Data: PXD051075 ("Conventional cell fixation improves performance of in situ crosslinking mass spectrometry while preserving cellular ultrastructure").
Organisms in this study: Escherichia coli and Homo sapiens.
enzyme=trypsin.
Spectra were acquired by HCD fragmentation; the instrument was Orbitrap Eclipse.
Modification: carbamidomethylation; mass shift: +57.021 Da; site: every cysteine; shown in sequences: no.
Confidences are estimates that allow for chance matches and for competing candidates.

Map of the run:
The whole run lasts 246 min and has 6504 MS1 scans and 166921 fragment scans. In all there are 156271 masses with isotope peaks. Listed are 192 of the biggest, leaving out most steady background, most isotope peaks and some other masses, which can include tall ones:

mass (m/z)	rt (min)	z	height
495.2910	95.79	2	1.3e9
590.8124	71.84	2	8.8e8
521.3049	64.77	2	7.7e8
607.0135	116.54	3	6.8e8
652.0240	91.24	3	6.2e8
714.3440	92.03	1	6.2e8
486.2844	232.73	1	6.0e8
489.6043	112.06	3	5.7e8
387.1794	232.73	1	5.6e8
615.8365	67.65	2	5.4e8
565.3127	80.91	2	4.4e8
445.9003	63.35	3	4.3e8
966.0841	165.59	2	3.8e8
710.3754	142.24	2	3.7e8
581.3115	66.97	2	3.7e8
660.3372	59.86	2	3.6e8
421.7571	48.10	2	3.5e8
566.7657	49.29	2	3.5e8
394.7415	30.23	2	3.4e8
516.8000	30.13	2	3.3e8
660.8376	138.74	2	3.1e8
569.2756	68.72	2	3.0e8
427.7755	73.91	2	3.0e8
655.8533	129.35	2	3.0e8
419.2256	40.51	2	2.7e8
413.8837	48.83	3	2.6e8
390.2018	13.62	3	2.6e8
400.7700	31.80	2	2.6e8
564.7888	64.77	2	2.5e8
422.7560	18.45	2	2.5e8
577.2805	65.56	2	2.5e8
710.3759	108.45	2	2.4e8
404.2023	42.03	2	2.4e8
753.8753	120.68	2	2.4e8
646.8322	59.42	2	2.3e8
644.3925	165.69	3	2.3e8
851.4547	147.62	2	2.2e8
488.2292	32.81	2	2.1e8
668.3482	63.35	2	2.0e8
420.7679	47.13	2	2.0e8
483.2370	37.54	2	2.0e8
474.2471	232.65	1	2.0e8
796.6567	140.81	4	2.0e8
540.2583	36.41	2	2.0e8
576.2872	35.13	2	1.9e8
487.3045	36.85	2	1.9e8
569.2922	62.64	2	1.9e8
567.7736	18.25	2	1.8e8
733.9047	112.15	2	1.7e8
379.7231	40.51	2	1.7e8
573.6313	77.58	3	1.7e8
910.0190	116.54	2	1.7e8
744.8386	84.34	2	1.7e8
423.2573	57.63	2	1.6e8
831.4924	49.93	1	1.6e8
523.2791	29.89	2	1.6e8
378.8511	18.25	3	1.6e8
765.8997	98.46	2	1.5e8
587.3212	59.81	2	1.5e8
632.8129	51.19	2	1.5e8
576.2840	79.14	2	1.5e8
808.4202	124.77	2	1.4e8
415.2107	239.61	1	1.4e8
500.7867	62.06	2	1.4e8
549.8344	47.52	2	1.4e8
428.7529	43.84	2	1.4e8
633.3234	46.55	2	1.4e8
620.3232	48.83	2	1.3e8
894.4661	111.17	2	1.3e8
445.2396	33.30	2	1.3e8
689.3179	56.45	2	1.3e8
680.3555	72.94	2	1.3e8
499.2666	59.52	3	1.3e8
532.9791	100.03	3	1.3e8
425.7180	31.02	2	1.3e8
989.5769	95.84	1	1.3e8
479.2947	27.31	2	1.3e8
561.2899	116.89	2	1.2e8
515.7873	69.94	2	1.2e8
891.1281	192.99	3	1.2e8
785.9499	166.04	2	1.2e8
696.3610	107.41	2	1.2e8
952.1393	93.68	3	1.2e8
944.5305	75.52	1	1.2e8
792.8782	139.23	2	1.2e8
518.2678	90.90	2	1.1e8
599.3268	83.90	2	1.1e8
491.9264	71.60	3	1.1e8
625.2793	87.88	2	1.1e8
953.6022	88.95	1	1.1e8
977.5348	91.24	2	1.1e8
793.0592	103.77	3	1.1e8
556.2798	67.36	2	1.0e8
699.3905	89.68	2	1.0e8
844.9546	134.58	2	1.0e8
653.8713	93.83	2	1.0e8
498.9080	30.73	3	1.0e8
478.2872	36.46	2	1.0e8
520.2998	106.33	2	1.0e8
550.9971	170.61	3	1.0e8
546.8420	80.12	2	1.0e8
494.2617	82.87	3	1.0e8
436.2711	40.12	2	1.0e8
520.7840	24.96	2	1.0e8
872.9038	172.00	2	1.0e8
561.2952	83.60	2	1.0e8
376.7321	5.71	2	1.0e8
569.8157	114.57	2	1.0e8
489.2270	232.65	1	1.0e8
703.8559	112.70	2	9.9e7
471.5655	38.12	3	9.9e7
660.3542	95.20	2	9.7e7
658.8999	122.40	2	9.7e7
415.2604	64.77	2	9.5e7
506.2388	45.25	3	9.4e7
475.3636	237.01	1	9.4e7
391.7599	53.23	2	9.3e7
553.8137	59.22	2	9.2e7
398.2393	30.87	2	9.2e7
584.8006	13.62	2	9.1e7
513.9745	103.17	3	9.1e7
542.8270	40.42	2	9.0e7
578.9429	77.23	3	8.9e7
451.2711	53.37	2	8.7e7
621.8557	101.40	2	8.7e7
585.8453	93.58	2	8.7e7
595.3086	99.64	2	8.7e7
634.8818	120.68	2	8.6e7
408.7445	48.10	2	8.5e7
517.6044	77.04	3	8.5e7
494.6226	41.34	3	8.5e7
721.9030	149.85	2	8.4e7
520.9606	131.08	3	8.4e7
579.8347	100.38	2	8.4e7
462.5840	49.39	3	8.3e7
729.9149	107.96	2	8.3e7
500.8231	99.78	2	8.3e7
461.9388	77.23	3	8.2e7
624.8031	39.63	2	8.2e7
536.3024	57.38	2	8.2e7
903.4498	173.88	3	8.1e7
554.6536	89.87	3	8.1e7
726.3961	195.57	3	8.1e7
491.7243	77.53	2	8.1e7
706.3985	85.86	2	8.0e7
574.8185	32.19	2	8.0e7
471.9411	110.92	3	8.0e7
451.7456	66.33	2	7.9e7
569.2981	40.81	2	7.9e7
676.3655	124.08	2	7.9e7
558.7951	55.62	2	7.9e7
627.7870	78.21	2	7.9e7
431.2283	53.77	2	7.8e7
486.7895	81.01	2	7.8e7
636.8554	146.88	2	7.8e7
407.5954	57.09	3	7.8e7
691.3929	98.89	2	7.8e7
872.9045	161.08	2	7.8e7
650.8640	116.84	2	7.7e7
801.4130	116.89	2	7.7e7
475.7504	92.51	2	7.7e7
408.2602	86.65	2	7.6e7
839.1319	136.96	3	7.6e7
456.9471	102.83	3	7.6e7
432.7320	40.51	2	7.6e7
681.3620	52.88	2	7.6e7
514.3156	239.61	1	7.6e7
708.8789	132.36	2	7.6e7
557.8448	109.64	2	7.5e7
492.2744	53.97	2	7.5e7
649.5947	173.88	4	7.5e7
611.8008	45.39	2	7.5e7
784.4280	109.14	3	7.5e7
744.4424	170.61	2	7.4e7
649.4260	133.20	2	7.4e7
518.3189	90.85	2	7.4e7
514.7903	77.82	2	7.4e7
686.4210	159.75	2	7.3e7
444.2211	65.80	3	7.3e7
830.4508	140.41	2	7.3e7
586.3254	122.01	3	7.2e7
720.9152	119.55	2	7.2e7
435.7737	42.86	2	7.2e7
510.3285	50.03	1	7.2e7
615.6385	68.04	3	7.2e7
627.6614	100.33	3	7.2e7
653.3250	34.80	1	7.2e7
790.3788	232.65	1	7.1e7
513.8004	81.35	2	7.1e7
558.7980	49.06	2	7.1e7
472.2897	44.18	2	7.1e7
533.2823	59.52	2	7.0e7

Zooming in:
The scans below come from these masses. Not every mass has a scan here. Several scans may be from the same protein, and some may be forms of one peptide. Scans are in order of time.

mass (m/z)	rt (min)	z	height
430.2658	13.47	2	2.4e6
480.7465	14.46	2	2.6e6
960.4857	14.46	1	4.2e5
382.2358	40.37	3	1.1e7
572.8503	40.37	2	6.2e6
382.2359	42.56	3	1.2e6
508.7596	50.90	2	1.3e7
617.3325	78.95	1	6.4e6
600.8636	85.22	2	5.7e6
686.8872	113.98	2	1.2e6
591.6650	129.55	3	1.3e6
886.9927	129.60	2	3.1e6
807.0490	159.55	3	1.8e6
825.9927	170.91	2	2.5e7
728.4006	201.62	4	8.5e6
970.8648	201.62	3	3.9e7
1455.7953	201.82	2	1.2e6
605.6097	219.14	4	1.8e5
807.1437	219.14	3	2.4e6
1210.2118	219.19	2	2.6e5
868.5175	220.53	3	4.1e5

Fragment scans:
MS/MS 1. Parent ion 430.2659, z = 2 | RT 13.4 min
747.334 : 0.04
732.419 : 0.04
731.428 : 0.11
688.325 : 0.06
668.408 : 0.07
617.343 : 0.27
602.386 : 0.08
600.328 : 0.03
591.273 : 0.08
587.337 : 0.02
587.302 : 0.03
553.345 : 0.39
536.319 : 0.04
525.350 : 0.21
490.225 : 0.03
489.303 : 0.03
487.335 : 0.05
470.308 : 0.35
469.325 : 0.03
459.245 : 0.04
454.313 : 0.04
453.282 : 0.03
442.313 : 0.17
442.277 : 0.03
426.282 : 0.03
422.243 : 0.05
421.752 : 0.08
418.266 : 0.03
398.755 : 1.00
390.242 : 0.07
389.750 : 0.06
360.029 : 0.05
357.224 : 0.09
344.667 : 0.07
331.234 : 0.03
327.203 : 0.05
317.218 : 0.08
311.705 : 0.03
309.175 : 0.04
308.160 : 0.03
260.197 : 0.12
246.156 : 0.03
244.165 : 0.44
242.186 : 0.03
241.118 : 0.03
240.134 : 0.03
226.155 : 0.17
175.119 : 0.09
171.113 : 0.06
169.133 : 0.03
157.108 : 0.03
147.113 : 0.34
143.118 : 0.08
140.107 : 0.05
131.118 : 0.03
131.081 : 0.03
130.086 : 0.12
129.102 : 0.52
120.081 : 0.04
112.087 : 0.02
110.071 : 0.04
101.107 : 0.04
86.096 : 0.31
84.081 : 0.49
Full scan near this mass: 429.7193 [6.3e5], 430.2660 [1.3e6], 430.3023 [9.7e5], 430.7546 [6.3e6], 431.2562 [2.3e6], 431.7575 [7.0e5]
Ranked matches: {"KELASALK": "confident"}
From: Annexin A2 (ANXA2, P07355) (or a close relative)
Peak assignments: y1 at 147.113; y2 at 260.197; y3 at 331.234; y4 at 418.266; y5 at 489.303; y6 at 602.386; y7 at 731.428; y1-H2O at 129.102; y1-NH3 at 130.086; y2-H2O at 242.186; b2-H2O at 240.134; b2-NH3 at 241.118; a1 at 101.107; prec-NH3++ at 421.752; imm(K-NH3) at 84.081; imm(L/I) at 86.096

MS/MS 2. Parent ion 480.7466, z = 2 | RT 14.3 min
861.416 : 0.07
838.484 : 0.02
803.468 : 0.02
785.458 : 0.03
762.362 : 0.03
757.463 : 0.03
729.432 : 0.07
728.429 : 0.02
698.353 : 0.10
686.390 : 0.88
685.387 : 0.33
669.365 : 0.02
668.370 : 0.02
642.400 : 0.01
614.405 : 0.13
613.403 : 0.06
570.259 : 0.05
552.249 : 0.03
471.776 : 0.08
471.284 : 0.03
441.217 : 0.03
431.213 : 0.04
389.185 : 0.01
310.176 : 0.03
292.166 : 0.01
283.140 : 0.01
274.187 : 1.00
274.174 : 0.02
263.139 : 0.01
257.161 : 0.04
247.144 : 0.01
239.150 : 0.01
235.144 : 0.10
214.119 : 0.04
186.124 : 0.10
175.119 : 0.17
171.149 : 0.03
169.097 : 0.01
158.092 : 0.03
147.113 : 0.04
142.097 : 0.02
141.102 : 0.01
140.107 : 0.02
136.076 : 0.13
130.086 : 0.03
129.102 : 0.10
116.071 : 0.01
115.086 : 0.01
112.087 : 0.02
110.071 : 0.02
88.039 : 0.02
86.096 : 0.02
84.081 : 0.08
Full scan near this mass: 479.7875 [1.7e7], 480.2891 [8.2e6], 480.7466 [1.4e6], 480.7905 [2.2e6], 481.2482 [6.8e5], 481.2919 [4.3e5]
Ranked matches: {"VYKEMYK": "confident"}
From: Annexin A2 (ANXA2, P07355) (or a close relative)
Peak assignments: y1 at 147.113; y2 at 310.176; y3 at 441.217; y4 at 570.259; y5 at 698.353; y6 at 861.416; y6++ at 431.213; b2 at 263.139; y1-H2O at 129.102; y1-NH3 at 130.086; y2-H2O at 292.166; y4-H2O at 552.249; a2 at 235.144; imm(K-NH3) at 84.081; imm(Y) at 136.076

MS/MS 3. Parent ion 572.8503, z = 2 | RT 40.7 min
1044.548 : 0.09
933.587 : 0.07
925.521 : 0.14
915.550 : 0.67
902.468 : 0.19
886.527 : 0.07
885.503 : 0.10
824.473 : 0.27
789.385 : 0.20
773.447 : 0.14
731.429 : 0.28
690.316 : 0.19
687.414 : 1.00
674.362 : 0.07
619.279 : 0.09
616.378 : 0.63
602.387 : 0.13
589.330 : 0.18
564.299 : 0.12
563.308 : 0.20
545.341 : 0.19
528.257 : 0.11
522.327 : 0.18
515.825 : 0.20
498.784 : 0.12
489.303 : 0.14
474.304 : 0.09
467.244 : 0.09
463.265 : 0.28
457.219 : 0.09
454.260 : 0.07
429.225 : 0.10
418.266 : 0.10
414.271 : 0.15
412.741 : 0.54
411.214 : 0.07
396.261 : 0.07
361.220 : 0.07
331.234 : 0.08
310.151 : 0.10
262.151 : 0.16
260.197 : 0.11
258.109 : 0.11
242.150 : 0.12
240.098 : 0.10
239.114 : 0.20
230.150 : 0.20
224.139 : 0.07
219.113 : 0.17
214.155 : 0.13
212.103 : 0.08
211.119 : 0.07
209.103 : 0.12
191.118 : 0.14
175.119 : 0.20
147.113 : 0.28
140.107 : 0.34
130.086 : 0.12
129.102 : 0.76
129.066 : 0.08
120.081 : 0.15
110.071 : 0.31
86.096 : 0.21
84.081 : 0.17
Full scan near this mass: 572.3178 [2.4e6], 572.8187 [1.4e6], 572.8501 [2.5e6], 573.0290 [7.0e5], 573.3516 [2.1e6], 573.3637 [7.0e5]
Relative to scan 1, the neutral mass is about 285.17 Da heavier. Recurring here: that scan's y1, y2, y3, y4, y5, y6 and y7.
Ranked matches: {"TKK(prop)ELASALK": "probable"}
From: Annexin A2 (ANXA2, P07355) (or a close relative)
Peak assignments: y1 at 147.113; y2 at 260.197; y3 at 331.234; y4 at 418.266; y5 at 489.303; y6 at 602.387; y7 at 731.429; y8 at 915.550; y9++ at 522.327; b2 at 230.150; b3 at 414.271; b8 at 885.503; y1-H2O at 129.102; y1-NH3 at 130.086; b3-H2O at 396.261; imm(K-NH3) at 84.081; imm(L/I) at 86.096

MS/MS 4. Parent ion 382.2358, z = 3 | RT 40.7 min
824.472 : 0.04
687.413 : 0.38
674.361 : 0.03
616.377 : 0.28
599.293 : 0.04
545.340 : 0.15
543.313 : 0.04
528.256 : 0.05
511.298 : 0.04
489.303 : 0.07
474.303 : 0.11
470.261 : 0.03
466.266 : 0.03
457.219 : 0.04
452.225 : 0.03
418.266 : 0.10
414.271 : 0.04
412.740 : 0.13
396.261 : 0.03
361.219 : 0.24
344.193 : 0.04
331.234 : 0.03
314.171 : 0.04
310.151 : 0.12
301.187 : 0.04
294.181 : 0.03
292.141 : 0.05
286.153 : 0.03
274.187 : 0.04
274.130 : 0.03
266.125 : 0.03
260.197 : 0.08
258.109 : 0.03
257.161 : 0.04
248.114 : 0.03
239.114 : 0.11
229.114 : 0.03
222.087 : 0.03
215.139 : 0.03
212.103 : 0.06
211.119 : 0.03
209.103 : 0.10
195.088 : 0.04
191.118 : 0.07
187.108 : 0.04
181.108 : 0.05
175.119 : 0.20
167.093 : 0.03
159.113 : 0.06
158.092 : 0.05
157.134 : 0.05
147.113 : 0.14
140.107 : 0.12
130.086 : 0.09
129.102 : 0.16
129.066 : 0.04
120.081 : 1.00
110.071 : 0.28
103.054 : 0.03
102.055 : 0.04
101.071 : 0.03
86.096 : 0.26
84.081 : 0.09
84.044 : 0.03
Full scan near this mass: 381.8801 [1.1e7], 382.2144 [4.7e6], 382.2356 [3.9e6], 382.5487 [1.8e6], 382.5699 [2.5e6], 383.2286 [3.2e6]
The same neutral mass as scan 3, at another charge and at about the same time. The peaks in common include that scan's b3, y1, y2, y3, y4 and y5.
Ranked matches: {"TKK(prop)ELASALK": "likely", "TK(prop)KELASALK": "unlikely"}
From: Annexin A2 (ANXA2, P07355) (or a close relative), if the peptide is right
Peak assignments, taking the likeliest candidate: y1 at 147.113; y2 at 260.197; y3 at 331.234; y4 at 418.266; y5 at 489.303; b3 at 414.271; b4 at 543.313; y1-H2O at 129.102; y1-NH3 at 130.086; b3-H2O at 396.261; imm(E-H2O) at 84.044; imm(K-NH3) at 84.081; imm(L/I) at 86.096; imm(E) at 102.055

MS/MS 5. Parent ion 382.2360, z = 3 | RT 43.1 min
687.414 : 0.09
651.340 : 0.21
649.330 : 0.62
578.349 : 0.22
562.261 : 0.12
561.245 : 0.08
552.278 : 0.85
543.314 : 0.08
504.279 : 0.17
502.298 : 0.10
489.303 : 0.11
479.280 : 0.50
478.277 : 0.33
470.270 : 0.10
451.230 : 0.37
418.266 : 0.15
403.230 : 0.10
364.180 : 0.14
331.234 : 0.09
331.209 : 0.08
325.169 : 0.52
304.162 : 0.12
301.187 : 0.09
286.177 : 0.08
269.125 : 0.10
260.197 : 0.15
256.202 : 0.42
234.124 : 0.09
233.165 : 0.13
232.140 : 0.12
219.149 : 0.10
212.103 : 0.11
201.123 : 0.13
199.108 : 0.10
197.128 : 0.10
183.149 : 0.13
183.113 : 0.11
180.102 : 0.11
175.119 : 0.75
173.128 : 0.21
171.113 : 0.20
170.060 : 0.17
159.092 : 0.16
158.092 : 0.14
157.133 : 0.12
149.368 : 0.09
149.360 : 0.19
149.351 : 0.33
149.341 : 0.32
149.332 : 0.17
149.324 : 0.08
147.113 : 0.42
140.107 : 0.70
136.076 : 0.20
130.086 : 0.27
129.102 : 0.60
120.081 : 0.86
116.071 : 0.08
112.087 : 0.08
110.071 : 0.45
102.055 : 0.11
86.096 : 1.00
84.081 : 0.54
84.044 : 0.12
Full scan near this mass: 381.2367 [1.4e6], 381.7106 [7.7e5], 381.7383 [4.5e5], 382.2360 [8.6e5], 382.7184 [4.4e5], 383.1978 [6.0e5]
The same neutral mass as scan 3, at another charge, but 2 min later. A modification may sit on another residue here, which would move the fragments between the two sites. The peaks in common include that scan's y1, y2, y3, y4 and y5.
Ranked matches: {"TK(prop)KELASALK": "possible", "TKK(prop)ELASALK": "unlikely"}
From: Annexin A2 (ANXA2, P07355) (or a close relative), if the peptide is right
Peak assignments, taking the likeliest candidate: y1 at 147.113; y2 at 260.197; y3 at 331.234; y4 at 418.266; y5 at 489.303; b2 at 286.177; b4 at 543.314; y1-H2O at 129.102; y1-NH3 at 130.086; y4-NH3++ at 201.123; imm(E-H2O) at 84.044; imm(K-NH3) at 84.081; imm(L/I) at 86.096; imm(E) at 102.055

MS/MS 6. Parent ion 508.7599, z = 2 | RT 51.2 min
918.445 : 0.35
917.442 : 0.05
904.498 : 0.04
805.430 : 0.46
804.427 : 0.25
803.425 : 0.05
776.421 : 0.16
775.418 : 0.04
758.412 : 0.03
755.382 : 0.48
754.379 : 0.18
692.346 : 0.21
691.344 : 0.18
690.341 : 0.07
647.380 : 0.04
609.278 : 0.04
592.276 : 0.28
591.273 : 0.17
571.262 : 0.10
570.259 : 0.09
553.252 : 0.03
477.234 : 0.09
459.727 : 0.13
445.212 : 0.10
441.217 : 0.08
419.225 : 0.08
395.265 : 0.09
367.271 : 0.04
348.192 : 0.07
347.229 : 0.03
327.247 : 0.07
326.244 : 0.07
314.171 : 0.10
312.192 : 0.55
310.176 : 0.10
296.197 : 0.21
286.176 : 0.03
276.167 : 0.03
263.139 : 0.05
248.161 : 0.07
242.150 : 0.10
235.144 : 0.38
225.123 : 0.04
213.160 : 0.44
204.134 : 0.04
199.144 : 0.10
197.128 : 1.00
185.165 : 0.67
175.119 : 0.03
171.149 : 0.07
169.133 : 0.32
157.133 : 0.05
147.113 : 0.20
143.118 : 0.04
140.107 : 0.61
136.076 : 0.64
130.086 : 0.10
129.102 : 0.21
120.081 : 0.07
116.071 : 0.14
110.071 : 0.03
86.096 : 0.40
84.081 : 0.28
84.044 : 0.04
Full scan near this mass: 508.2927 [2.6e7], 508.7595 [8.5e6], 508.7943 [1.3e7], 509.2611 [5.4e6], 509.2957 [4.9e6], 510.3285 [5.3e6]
Compared with scan 2, this peptide measures about 56.03 Da heavier. Shared peaks include that scan's b2, y1, y2, y3 and y4. Moved by the same mass: that scan's y5 to 754.379, y6 to 917.442.
Ranked matches: {"VYK(prop)EMYK": "likely"}
From: Annexin A2 (ANXA2, P07355) (or a close relative), if the peptide is right
Peak assignments: y1 at 147.113; y2 at 310.176; y3 at 441.217; y4 at 570.259; y5 at 754.379; y6 at 917.442; b2 at 263.139; y1-H2O at 129.102; y1-NH3 at 130.086; a2 at 235.144; imm(E-H2O) at 84.044; imm(K-NH3) at 84.081; imm(Y) at 136.076

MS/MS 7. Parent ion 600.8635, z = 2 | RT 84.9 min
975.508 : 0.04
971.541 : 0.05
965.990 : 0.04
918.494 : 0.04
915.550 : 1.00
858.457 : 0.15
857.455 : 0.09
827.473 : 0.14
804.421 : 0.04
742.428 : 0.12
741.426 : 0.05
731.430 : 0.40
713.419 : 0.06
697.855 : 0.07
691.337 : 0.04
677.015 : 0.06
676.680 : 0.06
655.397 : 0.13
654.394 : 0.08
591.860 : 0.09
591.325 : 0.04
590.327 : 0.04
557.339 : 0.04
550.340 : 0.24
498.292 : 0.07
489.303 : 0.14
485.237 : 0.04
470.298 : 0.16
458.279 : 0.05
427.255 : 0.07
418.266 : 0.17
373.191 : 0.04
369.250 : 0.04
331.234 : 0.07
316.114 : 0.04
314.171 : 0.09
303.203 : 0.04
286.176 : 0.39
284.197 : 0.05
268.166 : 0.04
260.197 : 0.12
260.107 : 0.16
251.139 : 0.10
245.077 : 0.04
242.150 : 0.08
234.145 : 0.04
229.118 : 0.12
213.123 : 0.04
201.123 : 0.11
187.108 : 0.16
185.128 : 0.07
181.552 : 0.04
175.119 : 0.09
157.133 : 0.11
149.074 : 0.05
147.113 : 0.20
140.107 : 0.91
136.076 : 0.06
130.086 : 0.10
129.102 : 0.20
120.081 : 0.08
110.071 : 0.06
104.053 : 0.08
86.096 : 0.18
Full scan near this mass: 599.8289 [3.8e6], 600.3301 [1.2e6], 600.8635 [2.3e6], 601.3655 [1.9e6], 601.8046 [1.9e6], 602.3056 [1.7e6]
Relative to scan 3, this peptide measures about 56.03 Da heavier. Recurring here: that scan's y1, y2, y3, y4, y5, y7 and y8. Moved by the same mass, divided by the ion's charge: scan 3's b2 to 286.176, b3 to 470.298, y9++ to 550.340.
Ranked matches: {"TK(prop)K(prop)ELASALK": "probable"}
From: Annexin A2 (ANXA2, P07355) (or a close relative)
Peak assignments: y1 at 147.113; y2 at 260.197; y3 at 331.234; y4 at 418.266; y5 at 489.303; y7 at 731.430; y8 at 915.550; y8++ at 458.279; y9++ at 550.340; b2 at 286.176; b3 at 470.298; y1-H2O at 129.102; y1-NH3 at 130.086; y7-H2O at 713.419; b2-H2O at 268.166; prec-H2O++ at 591.860; internal LA-CO at 157.133; internal LA at 185.128; internal K(prop)E at 314.171; internal K(prop)K(prop) at 369.250; internal K(prop)EL at 427.255; internal K(prop)K(prop)E at 498.292; imm(L/I) at 86.096

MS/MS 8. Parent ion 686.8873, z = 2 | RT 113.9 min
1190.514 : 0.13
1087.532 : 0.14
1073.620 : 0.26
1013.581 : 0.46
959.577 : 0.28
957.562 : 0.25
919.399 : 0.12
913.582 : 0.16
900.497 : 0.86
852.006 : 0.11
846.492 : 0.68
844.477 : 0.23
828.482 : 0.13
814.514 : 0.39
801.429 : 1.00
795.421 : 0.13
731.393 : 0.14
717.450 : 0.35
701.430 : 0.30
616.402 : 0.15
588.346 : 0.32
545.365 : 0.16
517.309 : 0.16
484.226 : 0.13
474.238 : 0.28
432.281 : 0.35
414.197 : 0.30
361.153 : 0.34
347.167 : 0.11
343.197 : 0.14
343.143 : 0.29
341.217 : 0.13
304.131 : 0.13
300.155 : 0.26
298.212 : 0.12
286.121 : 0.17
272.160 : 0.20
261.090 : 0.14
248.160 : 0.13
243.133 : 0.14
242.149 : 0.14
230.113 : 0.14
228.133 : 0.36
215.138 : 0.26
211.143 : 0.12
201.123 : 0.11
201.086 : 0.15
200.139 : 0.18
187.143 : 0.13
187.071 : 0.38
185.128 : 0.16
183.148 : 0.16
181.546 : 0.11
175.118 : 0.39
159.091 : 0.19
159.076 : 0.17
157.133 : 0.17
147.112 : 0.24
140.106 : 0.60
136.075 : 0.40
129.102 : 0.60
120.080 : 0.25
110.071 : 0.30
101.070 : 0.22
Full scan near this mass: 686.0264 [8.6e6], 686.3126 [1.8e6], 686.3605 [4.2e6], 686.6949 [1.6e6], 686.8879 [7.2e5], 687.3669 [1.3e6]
Ranked matches: {"DALNIETAIK(prop)TK": "probable"}
From: Annexin A2 (ANXA2, P07355) (or a close relative)
Peak assignments: y1 at 147.112; y2 at 248.160; y3 at 432.281; y4 at 545.365; y5 at 616.402; y6 at 717.450; y7 at 846.492; y8 at 959.577; y9 at 1073.620; b2 at 187.071; b3 at 300.155; b4 at 414.197; y1-H2O at 129.102; y7-H2O at 828.482; a2 at 159.076; a3 at 272.160; internal LNI at 341.217

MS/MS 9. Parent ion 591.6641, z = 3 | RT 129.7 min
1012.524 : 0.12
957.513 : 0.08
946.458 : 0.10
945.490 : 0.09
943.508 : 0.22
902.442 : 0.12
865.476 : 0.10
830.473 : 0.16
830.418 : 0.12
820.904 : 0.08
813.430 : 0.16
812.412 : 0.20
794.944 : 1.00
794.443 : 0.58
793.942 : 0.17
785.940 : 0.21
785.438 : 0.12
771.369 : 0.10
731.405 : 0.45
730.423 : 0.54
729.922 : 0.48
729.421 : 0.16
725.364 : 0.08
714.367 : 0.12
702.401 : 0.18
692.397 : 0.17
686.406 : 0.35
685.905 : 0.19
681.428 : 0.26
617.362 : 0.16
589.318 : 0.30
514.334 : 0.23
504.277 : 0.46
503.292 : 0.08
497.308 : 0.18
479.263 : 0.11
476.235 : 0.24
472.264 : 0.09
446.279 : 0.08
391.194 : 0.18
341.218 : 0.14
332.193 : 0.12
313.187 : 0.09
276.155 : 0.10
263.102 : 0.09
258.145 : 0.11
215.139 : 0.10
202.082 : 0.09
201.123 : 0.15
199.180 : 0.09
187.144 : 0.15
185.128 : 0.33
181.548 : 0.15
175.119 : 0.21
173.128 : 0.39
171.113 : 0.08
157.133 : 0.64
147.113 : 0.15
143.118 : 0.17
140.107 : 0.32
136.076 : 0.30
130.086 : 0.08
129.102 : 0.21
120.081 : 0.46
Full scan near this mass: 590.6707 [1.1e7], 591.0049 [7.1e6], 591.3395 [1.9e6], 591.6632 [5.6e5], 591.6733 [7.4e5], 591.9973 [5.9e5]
Ranked matches: {"TKGVDEVTIVNILTN(deam)R": "probable"}
From: Annexin A2 (ANXA2, P07355)
Peak assignments: y1 at 175.119; y3 at 391.194; y4 at 504.277; y5 at 617.362; y6 at 731.405; y7 at 830.473; b8 at 830.418; b9 at 943.508; b8-H2O at 812.412

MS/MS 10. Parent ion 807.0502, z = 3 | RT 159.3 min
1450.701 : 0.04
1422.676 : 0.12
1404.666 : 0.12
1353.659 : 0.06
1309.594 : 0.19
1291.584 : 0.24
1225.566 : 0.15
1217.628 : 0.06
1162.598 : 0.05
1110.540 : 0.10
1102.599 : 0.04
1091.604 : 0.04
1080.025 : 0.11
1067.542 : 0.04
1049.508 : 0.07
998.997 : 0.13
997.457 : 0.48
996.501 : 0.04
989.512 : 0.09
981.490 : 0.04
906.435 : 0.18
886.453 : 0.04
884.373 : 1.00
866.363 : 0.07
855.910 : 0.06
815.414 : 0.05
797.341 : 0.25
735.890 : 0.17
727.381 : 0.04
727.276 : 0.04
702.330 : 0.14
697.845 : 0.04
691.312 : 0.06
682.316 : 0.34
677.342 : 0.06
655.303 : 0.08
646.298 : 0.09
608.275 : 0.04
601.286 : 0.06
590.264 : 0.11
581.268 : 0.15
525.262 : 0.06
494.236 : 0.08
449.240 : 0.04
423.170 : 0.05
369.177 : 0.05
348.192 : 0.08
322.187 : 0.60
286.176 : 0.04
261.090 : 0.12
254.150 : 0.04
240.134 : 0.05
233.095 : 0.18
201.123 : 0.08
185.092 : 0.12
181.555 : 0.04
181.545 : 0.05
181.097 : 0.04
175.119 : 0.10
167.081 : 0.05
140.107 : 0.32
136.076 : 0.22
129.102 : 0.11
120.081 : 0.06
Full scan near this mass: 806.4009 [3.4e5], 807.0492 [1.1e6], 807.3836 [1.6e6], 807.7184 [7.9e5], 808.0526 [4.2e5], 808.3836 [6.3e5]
Ranked matches: {"EMYK(prop)TDLEKDIISDTSGDFR": "probable"}
From: Annexin A2 (ANXA2, P07355) (or a close relative)
Peak assignments: y1 at 175.119; y2 at 322.187; y4 at 494.236; y5 at 581.268; y6 at 682.316; y7 at 797.341; y8 at 884.373; y9 at 997.457; y10 at 1110.540; y11 at 1225.566; y12 at 1353.659; y12++ at 677.342; y15++ at 855.910; y16++ at 906.435; y18++ at 1080.025; b2 at 261.090; b4 at 608.275; b10 at 1309.594; b10++ at 655.303; b11 at 1422.676; y8-H2O at 866.363; b4-H2O at 590.264; b5-H2O at 691.312; b10-H2O at 1291.584; b10-H2O++ at 646.298; b11-H2O at 1404.666; a2 at 233.095; internal IS at 201.123; internal K(prop)T at 286.176; internal YK(prop) at 348.192; internal YK(prop)T at 449.240; imm(F) at 120.081; imm(Y) at 136.076

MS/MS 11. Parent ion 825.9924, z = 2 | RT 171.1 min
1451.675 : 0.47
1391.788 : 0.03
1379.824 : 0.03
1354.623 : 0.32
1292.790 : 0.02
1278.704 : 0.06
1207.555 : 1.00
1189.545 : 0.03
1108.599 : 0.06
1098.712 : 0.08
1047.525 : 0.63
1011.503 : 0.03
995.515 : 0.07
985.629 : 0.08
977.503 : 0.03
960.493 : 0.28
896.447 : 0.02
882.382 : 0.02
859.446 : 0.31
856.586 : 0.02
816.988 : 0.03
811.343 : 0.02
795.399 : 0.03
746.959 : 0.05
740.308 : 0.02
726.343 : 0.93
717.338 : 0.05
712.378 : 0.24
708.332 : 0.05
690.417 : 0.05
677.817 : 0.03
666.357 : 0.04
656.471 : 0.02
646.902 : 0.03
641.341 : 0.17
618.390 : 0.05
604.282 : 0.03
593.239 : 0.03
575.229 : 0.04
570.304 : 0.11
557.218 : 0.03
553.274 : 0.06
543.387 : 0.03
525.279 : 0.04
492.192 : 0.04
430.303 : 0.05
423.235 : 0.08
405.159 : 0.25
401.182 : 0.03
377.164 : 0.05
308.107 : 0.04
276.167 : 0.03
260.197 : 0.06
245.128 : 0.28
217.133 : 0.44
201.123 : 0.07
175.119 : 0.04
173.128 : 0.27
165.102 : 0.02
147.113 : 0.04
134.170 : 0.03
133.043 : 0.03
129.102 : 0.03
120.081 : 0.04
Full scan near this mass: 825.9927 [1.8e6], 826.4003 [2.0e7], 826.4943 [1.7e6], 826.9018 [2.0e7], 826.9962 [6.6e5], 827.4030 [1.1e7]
Ranked matches: {"SALSGHLETVILGLLK": "probable"}
From: Annexin A2 (ANXA2, P07355) (or a close relative)
Peak assignments: y1 at 147.113; y2 at 260.197; y4 at 430.303; y5 at 543.387; y6 at 656.471; y8 at 856.586; y9 at 985.629; y10 at 1098.712; y11++ at 618.390; y12 at 1292.790; y12++ at 646.902; y13 at 1379.824; y13++ at 690.417; y14++ at 746.959; b6 at 553.274; b7 at 666.357; b8 at 795.399; b9 at 896.447; b10 at 995.515; b11 at 1108.599; b13 at 1278.704; b14 at 1391.788; y1-H2O at 129.102; b10-H2O at 977.503; a6 at 525.279; prec-H2O++ at 816.988
Likely interfering peptide: TVPFCSTFAAFFTR (2+), giving y1 at 175.119; b2 at 201.123; y2 at 276.167; y3 at 423.235; y4 at 570.304; y5 at 641.341; y6 at 712.378; y7 at 859.446; y8 at 960.493; y9 at 1047.525; y10 at 1207.555; y11 at 1354.623; y12 at 1451.675

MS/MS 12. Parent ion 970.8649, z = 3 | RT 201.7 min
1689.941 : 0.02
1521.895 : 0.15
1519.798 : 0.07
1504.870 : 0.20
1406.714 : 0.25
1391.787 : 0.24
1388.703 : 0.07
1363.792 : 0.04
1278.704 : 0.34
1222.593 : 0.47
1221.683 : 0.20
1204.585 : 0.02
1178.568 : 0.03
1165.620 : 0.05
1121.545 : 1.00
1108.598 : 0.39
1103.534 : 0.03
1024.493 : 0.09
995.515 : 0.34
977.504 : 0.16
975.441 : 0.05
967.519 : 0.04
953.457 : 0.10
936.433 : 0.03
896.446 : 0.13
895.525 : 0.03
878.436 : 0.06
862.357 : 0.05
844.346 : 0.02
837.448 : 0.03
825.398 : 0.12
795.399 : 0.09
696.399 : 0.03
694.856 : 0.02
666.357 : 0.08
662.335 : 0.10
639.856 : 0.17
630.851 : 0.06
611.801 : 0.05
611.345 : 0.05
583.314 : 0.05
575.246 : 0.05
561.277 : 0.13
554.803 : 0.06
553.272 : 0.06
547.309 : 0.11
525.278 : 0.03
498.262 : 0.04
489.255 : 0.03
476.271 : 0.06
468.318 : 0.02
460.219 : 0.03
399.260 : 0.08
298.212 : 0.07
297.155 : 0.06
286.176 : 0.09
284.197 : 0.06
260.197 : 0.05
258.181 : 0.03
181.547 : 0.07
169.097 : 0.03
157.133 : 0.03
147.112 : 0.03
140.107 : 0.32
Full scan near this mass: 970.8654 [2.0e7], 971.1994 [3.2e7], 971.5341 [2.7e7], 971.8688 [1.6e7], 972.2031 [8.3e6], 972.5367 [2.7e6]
Relative to scan 11, this peptide measures about 1259.60 Da heavier. Recurring here: that scan's b8, b9, b10, b11, b13, b14, y1 and y2.
Ranked matches: {"SALSGHLETVILGLLK(prop)TPAQYDASELK": "probable"}
From: Annexin A2 (ANXA2, P07355) (or a close relative)
Peak assignments: y1 at 147.112; y2 at 260.197; y4 at 476.271; y5 at 547.309; y6 at 662.335; y7 at 825.398; y8 at 953.457; y9 at 1024.493; y10 at 1121.545; y10++ at 561.277; y11 at 1222.593; y11++ at 611.801; y12 at 1406.714; y13 at 1519.798; b6 at 553.272; b7 at 666.357; b8 at 795.399; b9 at 896.446; b10 at 995.515; b10++ at 498.262; b11 at 1108.598; b11++ at 554.803; b12 at 1221.683; b12++ at 611.345; b13 at 1278.704; b13++ at 639.856; b14 at 1391.787; b14++ at 696.399; b15 at 1504.870; b17++ at 895.525; y8-NH3 at 936.433; y10-H2O at 1103.534; y11-H2O at 1204.585; y12-H2O at 1388.703; y12-H2O++ at 694.856; b9-H2O at 878.436; b10-H2O at 977.504; b10-H2O++ at 489.255; b13-H2O++ at 630.851; a6 at 525.278; a10 at 967.519; a14 at 1363.792; internal PA at 169.097; internal K(prop)T-CO at 258.181; internal ILG at 284.197; internal K(prop)T at 286.176; internal PAQ at 297.155; internal LK(prop) at 298.212; internal LK(prop)T at 399.260; internal PAQY at 460.219; internal GLLK(prop) at 468.318; internal PAQYD at 575.246

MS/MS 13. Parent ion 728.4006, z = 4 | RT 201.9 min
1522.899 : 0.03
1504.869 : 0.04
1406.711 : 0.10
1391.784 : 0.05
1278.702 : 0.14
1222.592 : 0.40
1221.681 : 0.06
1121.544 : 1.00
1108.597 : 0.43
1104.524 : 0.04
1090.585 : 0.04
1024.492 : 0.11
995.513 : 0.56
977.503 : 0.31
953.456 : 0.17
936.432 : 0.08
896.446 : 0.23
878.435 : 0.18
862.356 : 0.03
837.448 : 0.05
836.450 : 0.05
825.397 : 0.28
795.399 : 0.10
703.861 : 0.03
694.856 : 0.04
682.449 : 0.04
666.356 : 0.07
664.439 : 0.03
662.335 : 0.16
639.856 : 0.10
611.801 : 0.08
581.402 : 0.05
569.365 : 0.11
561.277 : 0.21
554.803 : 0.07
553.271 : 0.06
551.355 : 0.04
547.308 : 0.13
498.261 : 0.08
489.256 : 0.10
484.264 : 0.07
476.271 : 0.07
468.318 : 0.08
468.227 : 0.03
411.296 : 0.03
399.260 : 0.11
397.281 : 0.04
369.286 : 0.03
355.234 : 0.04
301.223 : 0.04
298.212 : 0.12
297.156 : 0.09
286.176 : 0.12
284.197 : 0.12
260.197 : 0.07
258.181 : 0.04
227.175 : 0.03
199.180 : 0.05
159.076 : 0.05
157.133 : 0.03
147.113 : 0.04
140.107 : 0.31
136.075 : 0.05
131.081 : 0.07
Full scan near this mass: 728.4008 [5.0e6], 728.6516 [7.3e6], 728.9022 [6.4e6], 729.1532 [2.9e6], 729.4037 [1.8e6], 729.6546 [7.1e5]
The same neutral mass as scan 12, in a different charge state and at about the same time. Shared peaks include scan 12's y7, y8, y9, y10, y10++, y11, y11++ and y12.
Ranked matches: {"SALSGHLETVILGLLK(prop)TPAQYDASELK": "probable"}
From: Annexin A2 (ANXA2, P07355) (or a close relative)
Peak assignments: y1 at 147.113; y2 at 260.197; y4 at 476.271; y5 at 547.308; y6 at 662.335; y7 at 825.397; y8 at 953.456; y9 at 1024.492; y10 at 1121.544; y10++ at 561.277; y11 at 1222.592; y11++ at 611.801; y12 at 1406.711; y12++ at 703.861; b2 at 159.076; b6 at 553.271; b7 at 666.356; b8 at 795.399; b9 at 896.446; b10 at 995.513; b10++ at 498.261; b11 at 1108.597; b11++ at 554.803; b12 at 1221.681; b13 at 1278.702; b13++ at 639.856; b14 at 1391.784; b15 at 1504.869; y8-NH3 at 936.432; y8-H2O++ at 468.227; y10-NH3 at 1104.524; y12-H2O++ at 694.856; y15-H2O++ at 836.450; b9-H2O at 878.435; b10-H2O at 977.503; b10-H2O++ at 489.256; b11-H2O at 1090.585; a2 at 131.081; internal IL-CO at 199.180; internal IL at 227.175; internal K(prop)T-CO at 258.181; internal ILG at 284.197; internal K(prop)T at 286.176; internal PAQ at 297.156; internal LK(prop) at 298.212; internal ILGL at 397.281; internal LK(prop)T at 399.260; internal LLK(prop) at 411.296; internal GLLK(prop) at 468.318; imm(Y) at 136.075

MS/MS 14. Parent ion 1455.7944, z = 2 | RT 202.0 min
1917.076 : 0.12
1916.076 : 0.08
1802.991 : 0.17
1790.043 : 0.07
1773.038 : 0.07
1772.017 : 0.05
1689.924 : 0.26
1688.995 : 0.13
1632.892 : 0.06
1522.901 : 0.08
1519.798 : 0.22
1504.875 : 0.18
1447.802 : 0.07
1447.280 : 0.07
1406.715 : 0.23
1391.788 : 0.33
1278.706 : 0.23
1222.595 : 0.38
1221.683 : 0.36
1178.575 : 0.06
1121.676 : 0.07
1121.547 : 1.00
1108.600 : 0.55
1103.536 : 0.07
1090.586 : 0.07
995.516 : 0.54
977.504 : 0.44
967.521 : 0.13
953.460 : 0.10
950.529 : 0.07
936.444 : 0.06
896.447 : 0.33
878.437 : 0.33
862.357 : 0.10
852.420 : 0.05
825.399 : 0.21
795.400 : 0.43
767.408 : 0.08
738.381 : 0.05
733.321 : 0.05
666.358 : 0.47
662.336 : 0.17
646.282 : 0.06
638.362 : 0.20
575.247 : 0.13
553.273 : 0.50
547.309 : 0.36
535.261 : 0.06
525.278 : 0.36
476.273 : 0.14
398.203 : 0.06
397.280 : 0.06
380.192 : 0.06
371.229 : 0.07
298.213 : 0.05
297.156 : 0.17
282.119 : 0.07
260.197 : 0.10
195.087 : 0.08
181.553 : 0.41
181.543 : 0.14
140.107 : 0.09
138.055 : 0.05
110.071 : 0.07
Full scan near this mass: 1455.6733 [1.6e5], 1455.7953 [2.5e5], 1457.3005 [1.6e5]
Same neutral mass as scan 13, in a different charge state and at about the same time. Recurring here: that scan's y4, y5, y6, y7, y8, y10, y11 and y12.
Ranked matches: {"SALSGHLETVILGLLK(prop)TPAQYDASELK": "probable"}
From: Annexin A2 (ANXA2, P07355) (or a close relative)
Peak assignments: y2 at 260.197; y4 at 476.273; y5 at 547.309; y6 at 662.336; y7 at 825.399; y8 at 953.460; y10 at 1121.547; y11 at 1222.595; y12 at 1406.715; y13 at 1519.798; y14 at 1632.892; y16 at 1802.991; y17 at 1916.076; b6 at 553.273; b7 at 666.358; b8 at 795.400; b9 at 896.447; b10 at 995.516; b11 at 1108.600; b12 at 1221.683; b13 at 1278.706; b14 at 1391.788; b15 at 1504.875; b16 at 1688.995; b17 at 1790.043; y3-H2O at 371.229; y10-H2O at 1103.536; b5-H2O at 398.203; b6-H2O at 535.261; b9-H2O at 878.437; b10-H2O at 977.504; b11-H2O at 1090.586; b17-H2O at 1772.017; a6 at 525.278; a7 at 638.362; a8 at 767.408; a10 at 967.521; prec-NH3++ at 1447.280; internal GH at 195.087; internal SGH at 282.119; internal PAQ at 297.156; internal LK(prop) at 298.213; internal HLE at 380.192; internal ILGL at 397.280; internal PAQYD at 575.247; internal PAQYDA at 646.282; imm(H) at 110.071; y17 isotope at 1917.076

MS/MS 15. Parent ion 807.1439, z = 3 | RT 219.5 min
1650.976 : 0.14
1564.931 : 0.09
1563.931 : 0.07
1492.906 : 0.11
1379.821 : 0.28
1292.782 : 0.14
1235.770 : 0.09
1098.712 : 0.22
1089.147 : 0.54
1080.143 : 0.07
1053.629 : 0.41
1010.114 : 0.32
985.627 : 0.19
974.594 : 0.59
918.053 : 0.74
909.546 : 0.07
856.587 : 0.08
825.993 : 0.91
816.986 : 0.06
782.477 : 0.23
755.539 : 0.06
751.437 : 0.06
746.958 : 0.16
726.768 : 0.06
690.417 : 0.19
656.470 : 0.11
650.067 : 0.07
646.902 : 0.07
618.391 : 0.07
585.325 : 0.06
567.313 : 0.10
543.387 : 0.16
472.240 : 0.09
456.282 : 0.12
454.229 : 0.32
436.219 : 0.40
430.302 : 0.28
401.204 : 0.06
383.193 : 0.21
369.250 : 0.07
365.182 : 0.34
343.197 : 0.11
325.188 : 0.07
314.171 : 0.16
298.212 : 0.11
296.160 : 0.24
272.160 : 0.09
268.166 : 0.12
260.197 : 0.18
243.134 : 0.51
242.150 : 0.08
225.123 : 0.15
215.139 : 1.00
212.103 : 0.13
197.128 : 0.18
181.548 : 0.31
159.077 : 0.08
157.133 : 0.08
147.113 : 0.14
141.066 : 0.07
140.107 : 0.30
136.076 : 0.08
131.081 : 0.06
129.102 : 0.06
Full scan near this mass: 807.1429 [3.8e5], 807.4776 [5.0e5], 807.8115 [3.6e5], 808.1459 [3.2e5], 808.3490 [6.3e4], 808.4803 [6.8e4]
Relative to scan 11, this peptide measures about 768.44 Da heavier. Shared peaks include that scan's y9, y10, y11++, y12, y12++, y13, y13++ and y14++.
Ranked matches: {"ELASALK(prop)SALSGHLETVILGLLK": "probable"}
From: Annexin A2 (ANXA2, P07355) (or a close relative)
Peak assignments: y1 at 147.113; y2 at 260.197; y4 at 430.302; y5 at 543.387; y6 at 656.470; y7 at 755.539; y8 at 856.587; y9 at 985.627; y10 at 1098.712; y11 at 1235.770; y11++ at 618.391; y12 at 1292.782; y12++ at 646.902; y13 at 1379.821; y13++ at 690.417; y14 at 1492.906; y14++ at 746.958; y15++ at 782.477; y16 at 1650.976; y16++ at 825.993; y17++ at 918.053; y18++ at 974.594; y19++ at 1010.114; y20++ at 1053.629; y21++ at 1089.147; b2 at 243.134; b3 at 314.171; b4 at 401.204; b5 at 472.240; b6 at 585.325; y1-H2O at 129.102; y16-H2O++ at 816.986; y17-NH3++ at 909.546; y21-H2O++ at 1080.143; b2-H2O at 225.123; b3-H2O at 296.160; b4-H2O at 383.193; b5-H2O at 454.229; b6-H2O at 567.313; b7-H2O at 751.437; a2 at 215.139; internal AS-CO at 131.081; internal AS-H2O at 141.066; internal AS at 159.077; internal K(prop)S at 272.160; internal LK(prop) at 298.212; internal K(prop)SA-H2O at 325.188; internal K(prop)SA at 343.197; internal ALK(prop) at 369.250; internal SALK(prop) at 456.282

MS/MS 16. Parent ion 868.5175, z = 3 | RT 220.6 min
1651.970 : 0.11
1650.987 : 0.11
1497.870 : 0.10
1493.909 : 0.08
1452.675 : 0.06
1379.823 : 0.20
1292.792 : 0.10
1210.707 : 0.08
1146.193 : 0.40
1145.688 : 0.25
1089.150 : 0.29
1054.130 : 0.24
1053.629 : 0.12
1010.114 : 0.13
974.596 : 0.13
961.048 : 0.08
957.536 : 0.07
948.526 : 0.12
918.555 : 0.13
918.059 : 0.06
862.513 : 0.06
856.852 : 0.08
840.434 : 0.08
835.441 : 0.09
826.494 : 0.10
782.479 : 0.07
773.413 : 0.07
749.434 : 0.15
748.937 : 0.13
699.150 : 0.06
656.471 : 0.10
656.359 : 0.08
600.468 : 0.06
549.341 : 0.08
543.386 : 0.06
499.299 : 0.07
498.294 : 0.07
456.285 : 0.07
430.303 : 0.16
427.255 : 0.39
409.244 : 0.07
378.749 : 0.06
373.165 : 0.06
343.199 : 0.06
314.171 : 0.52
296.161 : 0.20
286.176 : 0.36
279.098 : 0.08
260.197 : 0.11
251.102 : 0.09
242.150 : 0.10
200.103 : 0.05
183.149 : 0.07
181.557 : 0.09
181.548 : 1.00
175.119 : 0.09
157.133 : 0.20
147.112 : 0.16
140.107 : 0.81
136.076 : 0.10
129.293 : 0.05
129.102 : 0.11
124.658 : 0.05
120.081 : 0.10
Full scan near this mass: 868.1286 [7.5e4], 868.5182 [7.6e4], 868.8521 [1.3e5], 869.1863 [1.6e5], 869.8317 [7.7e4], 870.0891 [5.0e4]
Against scan 15, this peptide measures about 184.12 Da heavier. The peaks in common include scan 15's y13, y15++, y16, y17++, y18++, y19++, y20++ and y21++. Moved by the same mass: that scan's b2 to 427.255 (b3 here), b3 to 498.294 (b4 here), b5 to 656.359 (b6 here).
Ranked matches: {"K(prop)ELASALK(prop)SALSGHLETVILGLLK": "probable"}
From: Annexin A2 (ANXA2, P07355) (or a close relative)
Peak assignments: y1 at 147.112; y2 at 260.197; y4 at 430.303; y5 at 543.386; y6 at 656.471; y12 at 1292.792; y13 at 1379.823; y15++ at 782.479; y16 at 1650.987; y17++ at 918.059; y18++ at 974.596; y19++ at 1010.114; y20++ at 1053.629; y21++ at 1089.150; y22++ at 1145.688; b2 at 314.171; b3 at 427.255; b4 at 498.294; b6 at 656.359; y1-H2O at 129.102; b2-H2O at 296.161; b3-H2O at 409.244; a1 at 157.133; a2 at 286.176; prec-H2O+++ at 862.513; internal K(prop)SA at 343.199; internal SALK(prop) at 456.285; y17++ isotope at 918.555; y20++ isotope at 1054.130; y22++ isotope at 1146.193

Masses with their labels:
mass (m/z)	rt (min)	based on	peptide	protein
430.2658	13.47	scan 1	KELASALK	ANXA2 (or a close relative)
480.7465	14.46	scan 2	VYKEMYK	ANXA2 (or a close relative)
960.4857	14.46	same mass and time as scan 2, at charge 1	VYKEMYK	ANXA2 (or a close relative)
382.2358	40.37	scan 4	TKK(prop)ELASALK (uncertain)	ANXA2 (or a close relative), if the peptide is right
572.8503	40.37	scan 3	TKK(prop)ELASALK	ANXA2 (or a close relative)
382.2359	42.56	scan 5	TK(prop)KELASALK (uncertain)	ANXA2 (or a close relative), if the peptide is right
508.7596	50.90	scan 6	VYK(prop)EMYK (uncertain)	ANXA2 (or a close relative), if the peptide is right
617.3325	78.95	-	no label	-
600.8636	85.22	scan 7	TK(prop)K(prop)ELASALK	ANXA2 (or a close relative)
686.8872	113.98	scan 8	DALNIETAIK(prop)TK	ANXA2 (or a close relative)
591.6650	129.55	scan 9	TKGVDEVTIVNILTN(deam)R	ANXA2
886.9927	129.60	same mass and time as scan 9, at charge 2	TKGVDEVTIVNILTN(deam)R	ANXA2
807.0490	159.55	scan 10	EMYK(prop)TDLEKDIISDTSGDFR	ANXA2 (or a close relative)
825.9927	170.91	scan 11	SALSGHLETVILGLLK	ANXA2 (or a close relative)
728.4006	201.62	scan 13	SALSGHLETVILGLLK(prop)TPAQYDASELK	ANXA2 (or a close relative)
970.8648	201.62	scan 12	SALSGHLETVILGLLK(prop)TPAQYDASELK	ANXA2 (or a close relative)
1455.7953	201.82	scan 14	SALSGHLETVILGLLK(prop)TPAQYDASELK	ANXA2 (or a close relative)
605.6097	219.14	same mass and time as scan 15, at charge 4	ELASALK(prop)SALSGHLETVILGLLK	ANXA2 (or a close relative)
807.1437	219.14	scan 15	ELASALK(prop)SALSGHLETVILGLLK	ANXA2 (or a close relative)
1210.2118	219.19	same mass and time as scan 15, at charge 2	ELASALK(prop)SALSGHLETVILGLLK	ANXA2 (or a close relative)
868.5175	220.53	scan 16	K(prop)ELASALK(prop)SALSGHLETVILGLLK	ANXA2 (or a close relative)

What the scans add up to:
- Scans 1, 2, 3, 7, 8, 9, 10, 11, 12, 13, 14, 15 and 16: 10 peptides of Annexin A2 (ANXA2, P07355). These scans cover residues 38-63, 79-115 and 146-168 of its 339 residues. 9 of the peptides could also come from a close relative. Scans 4, 5 and 6 may belong here too.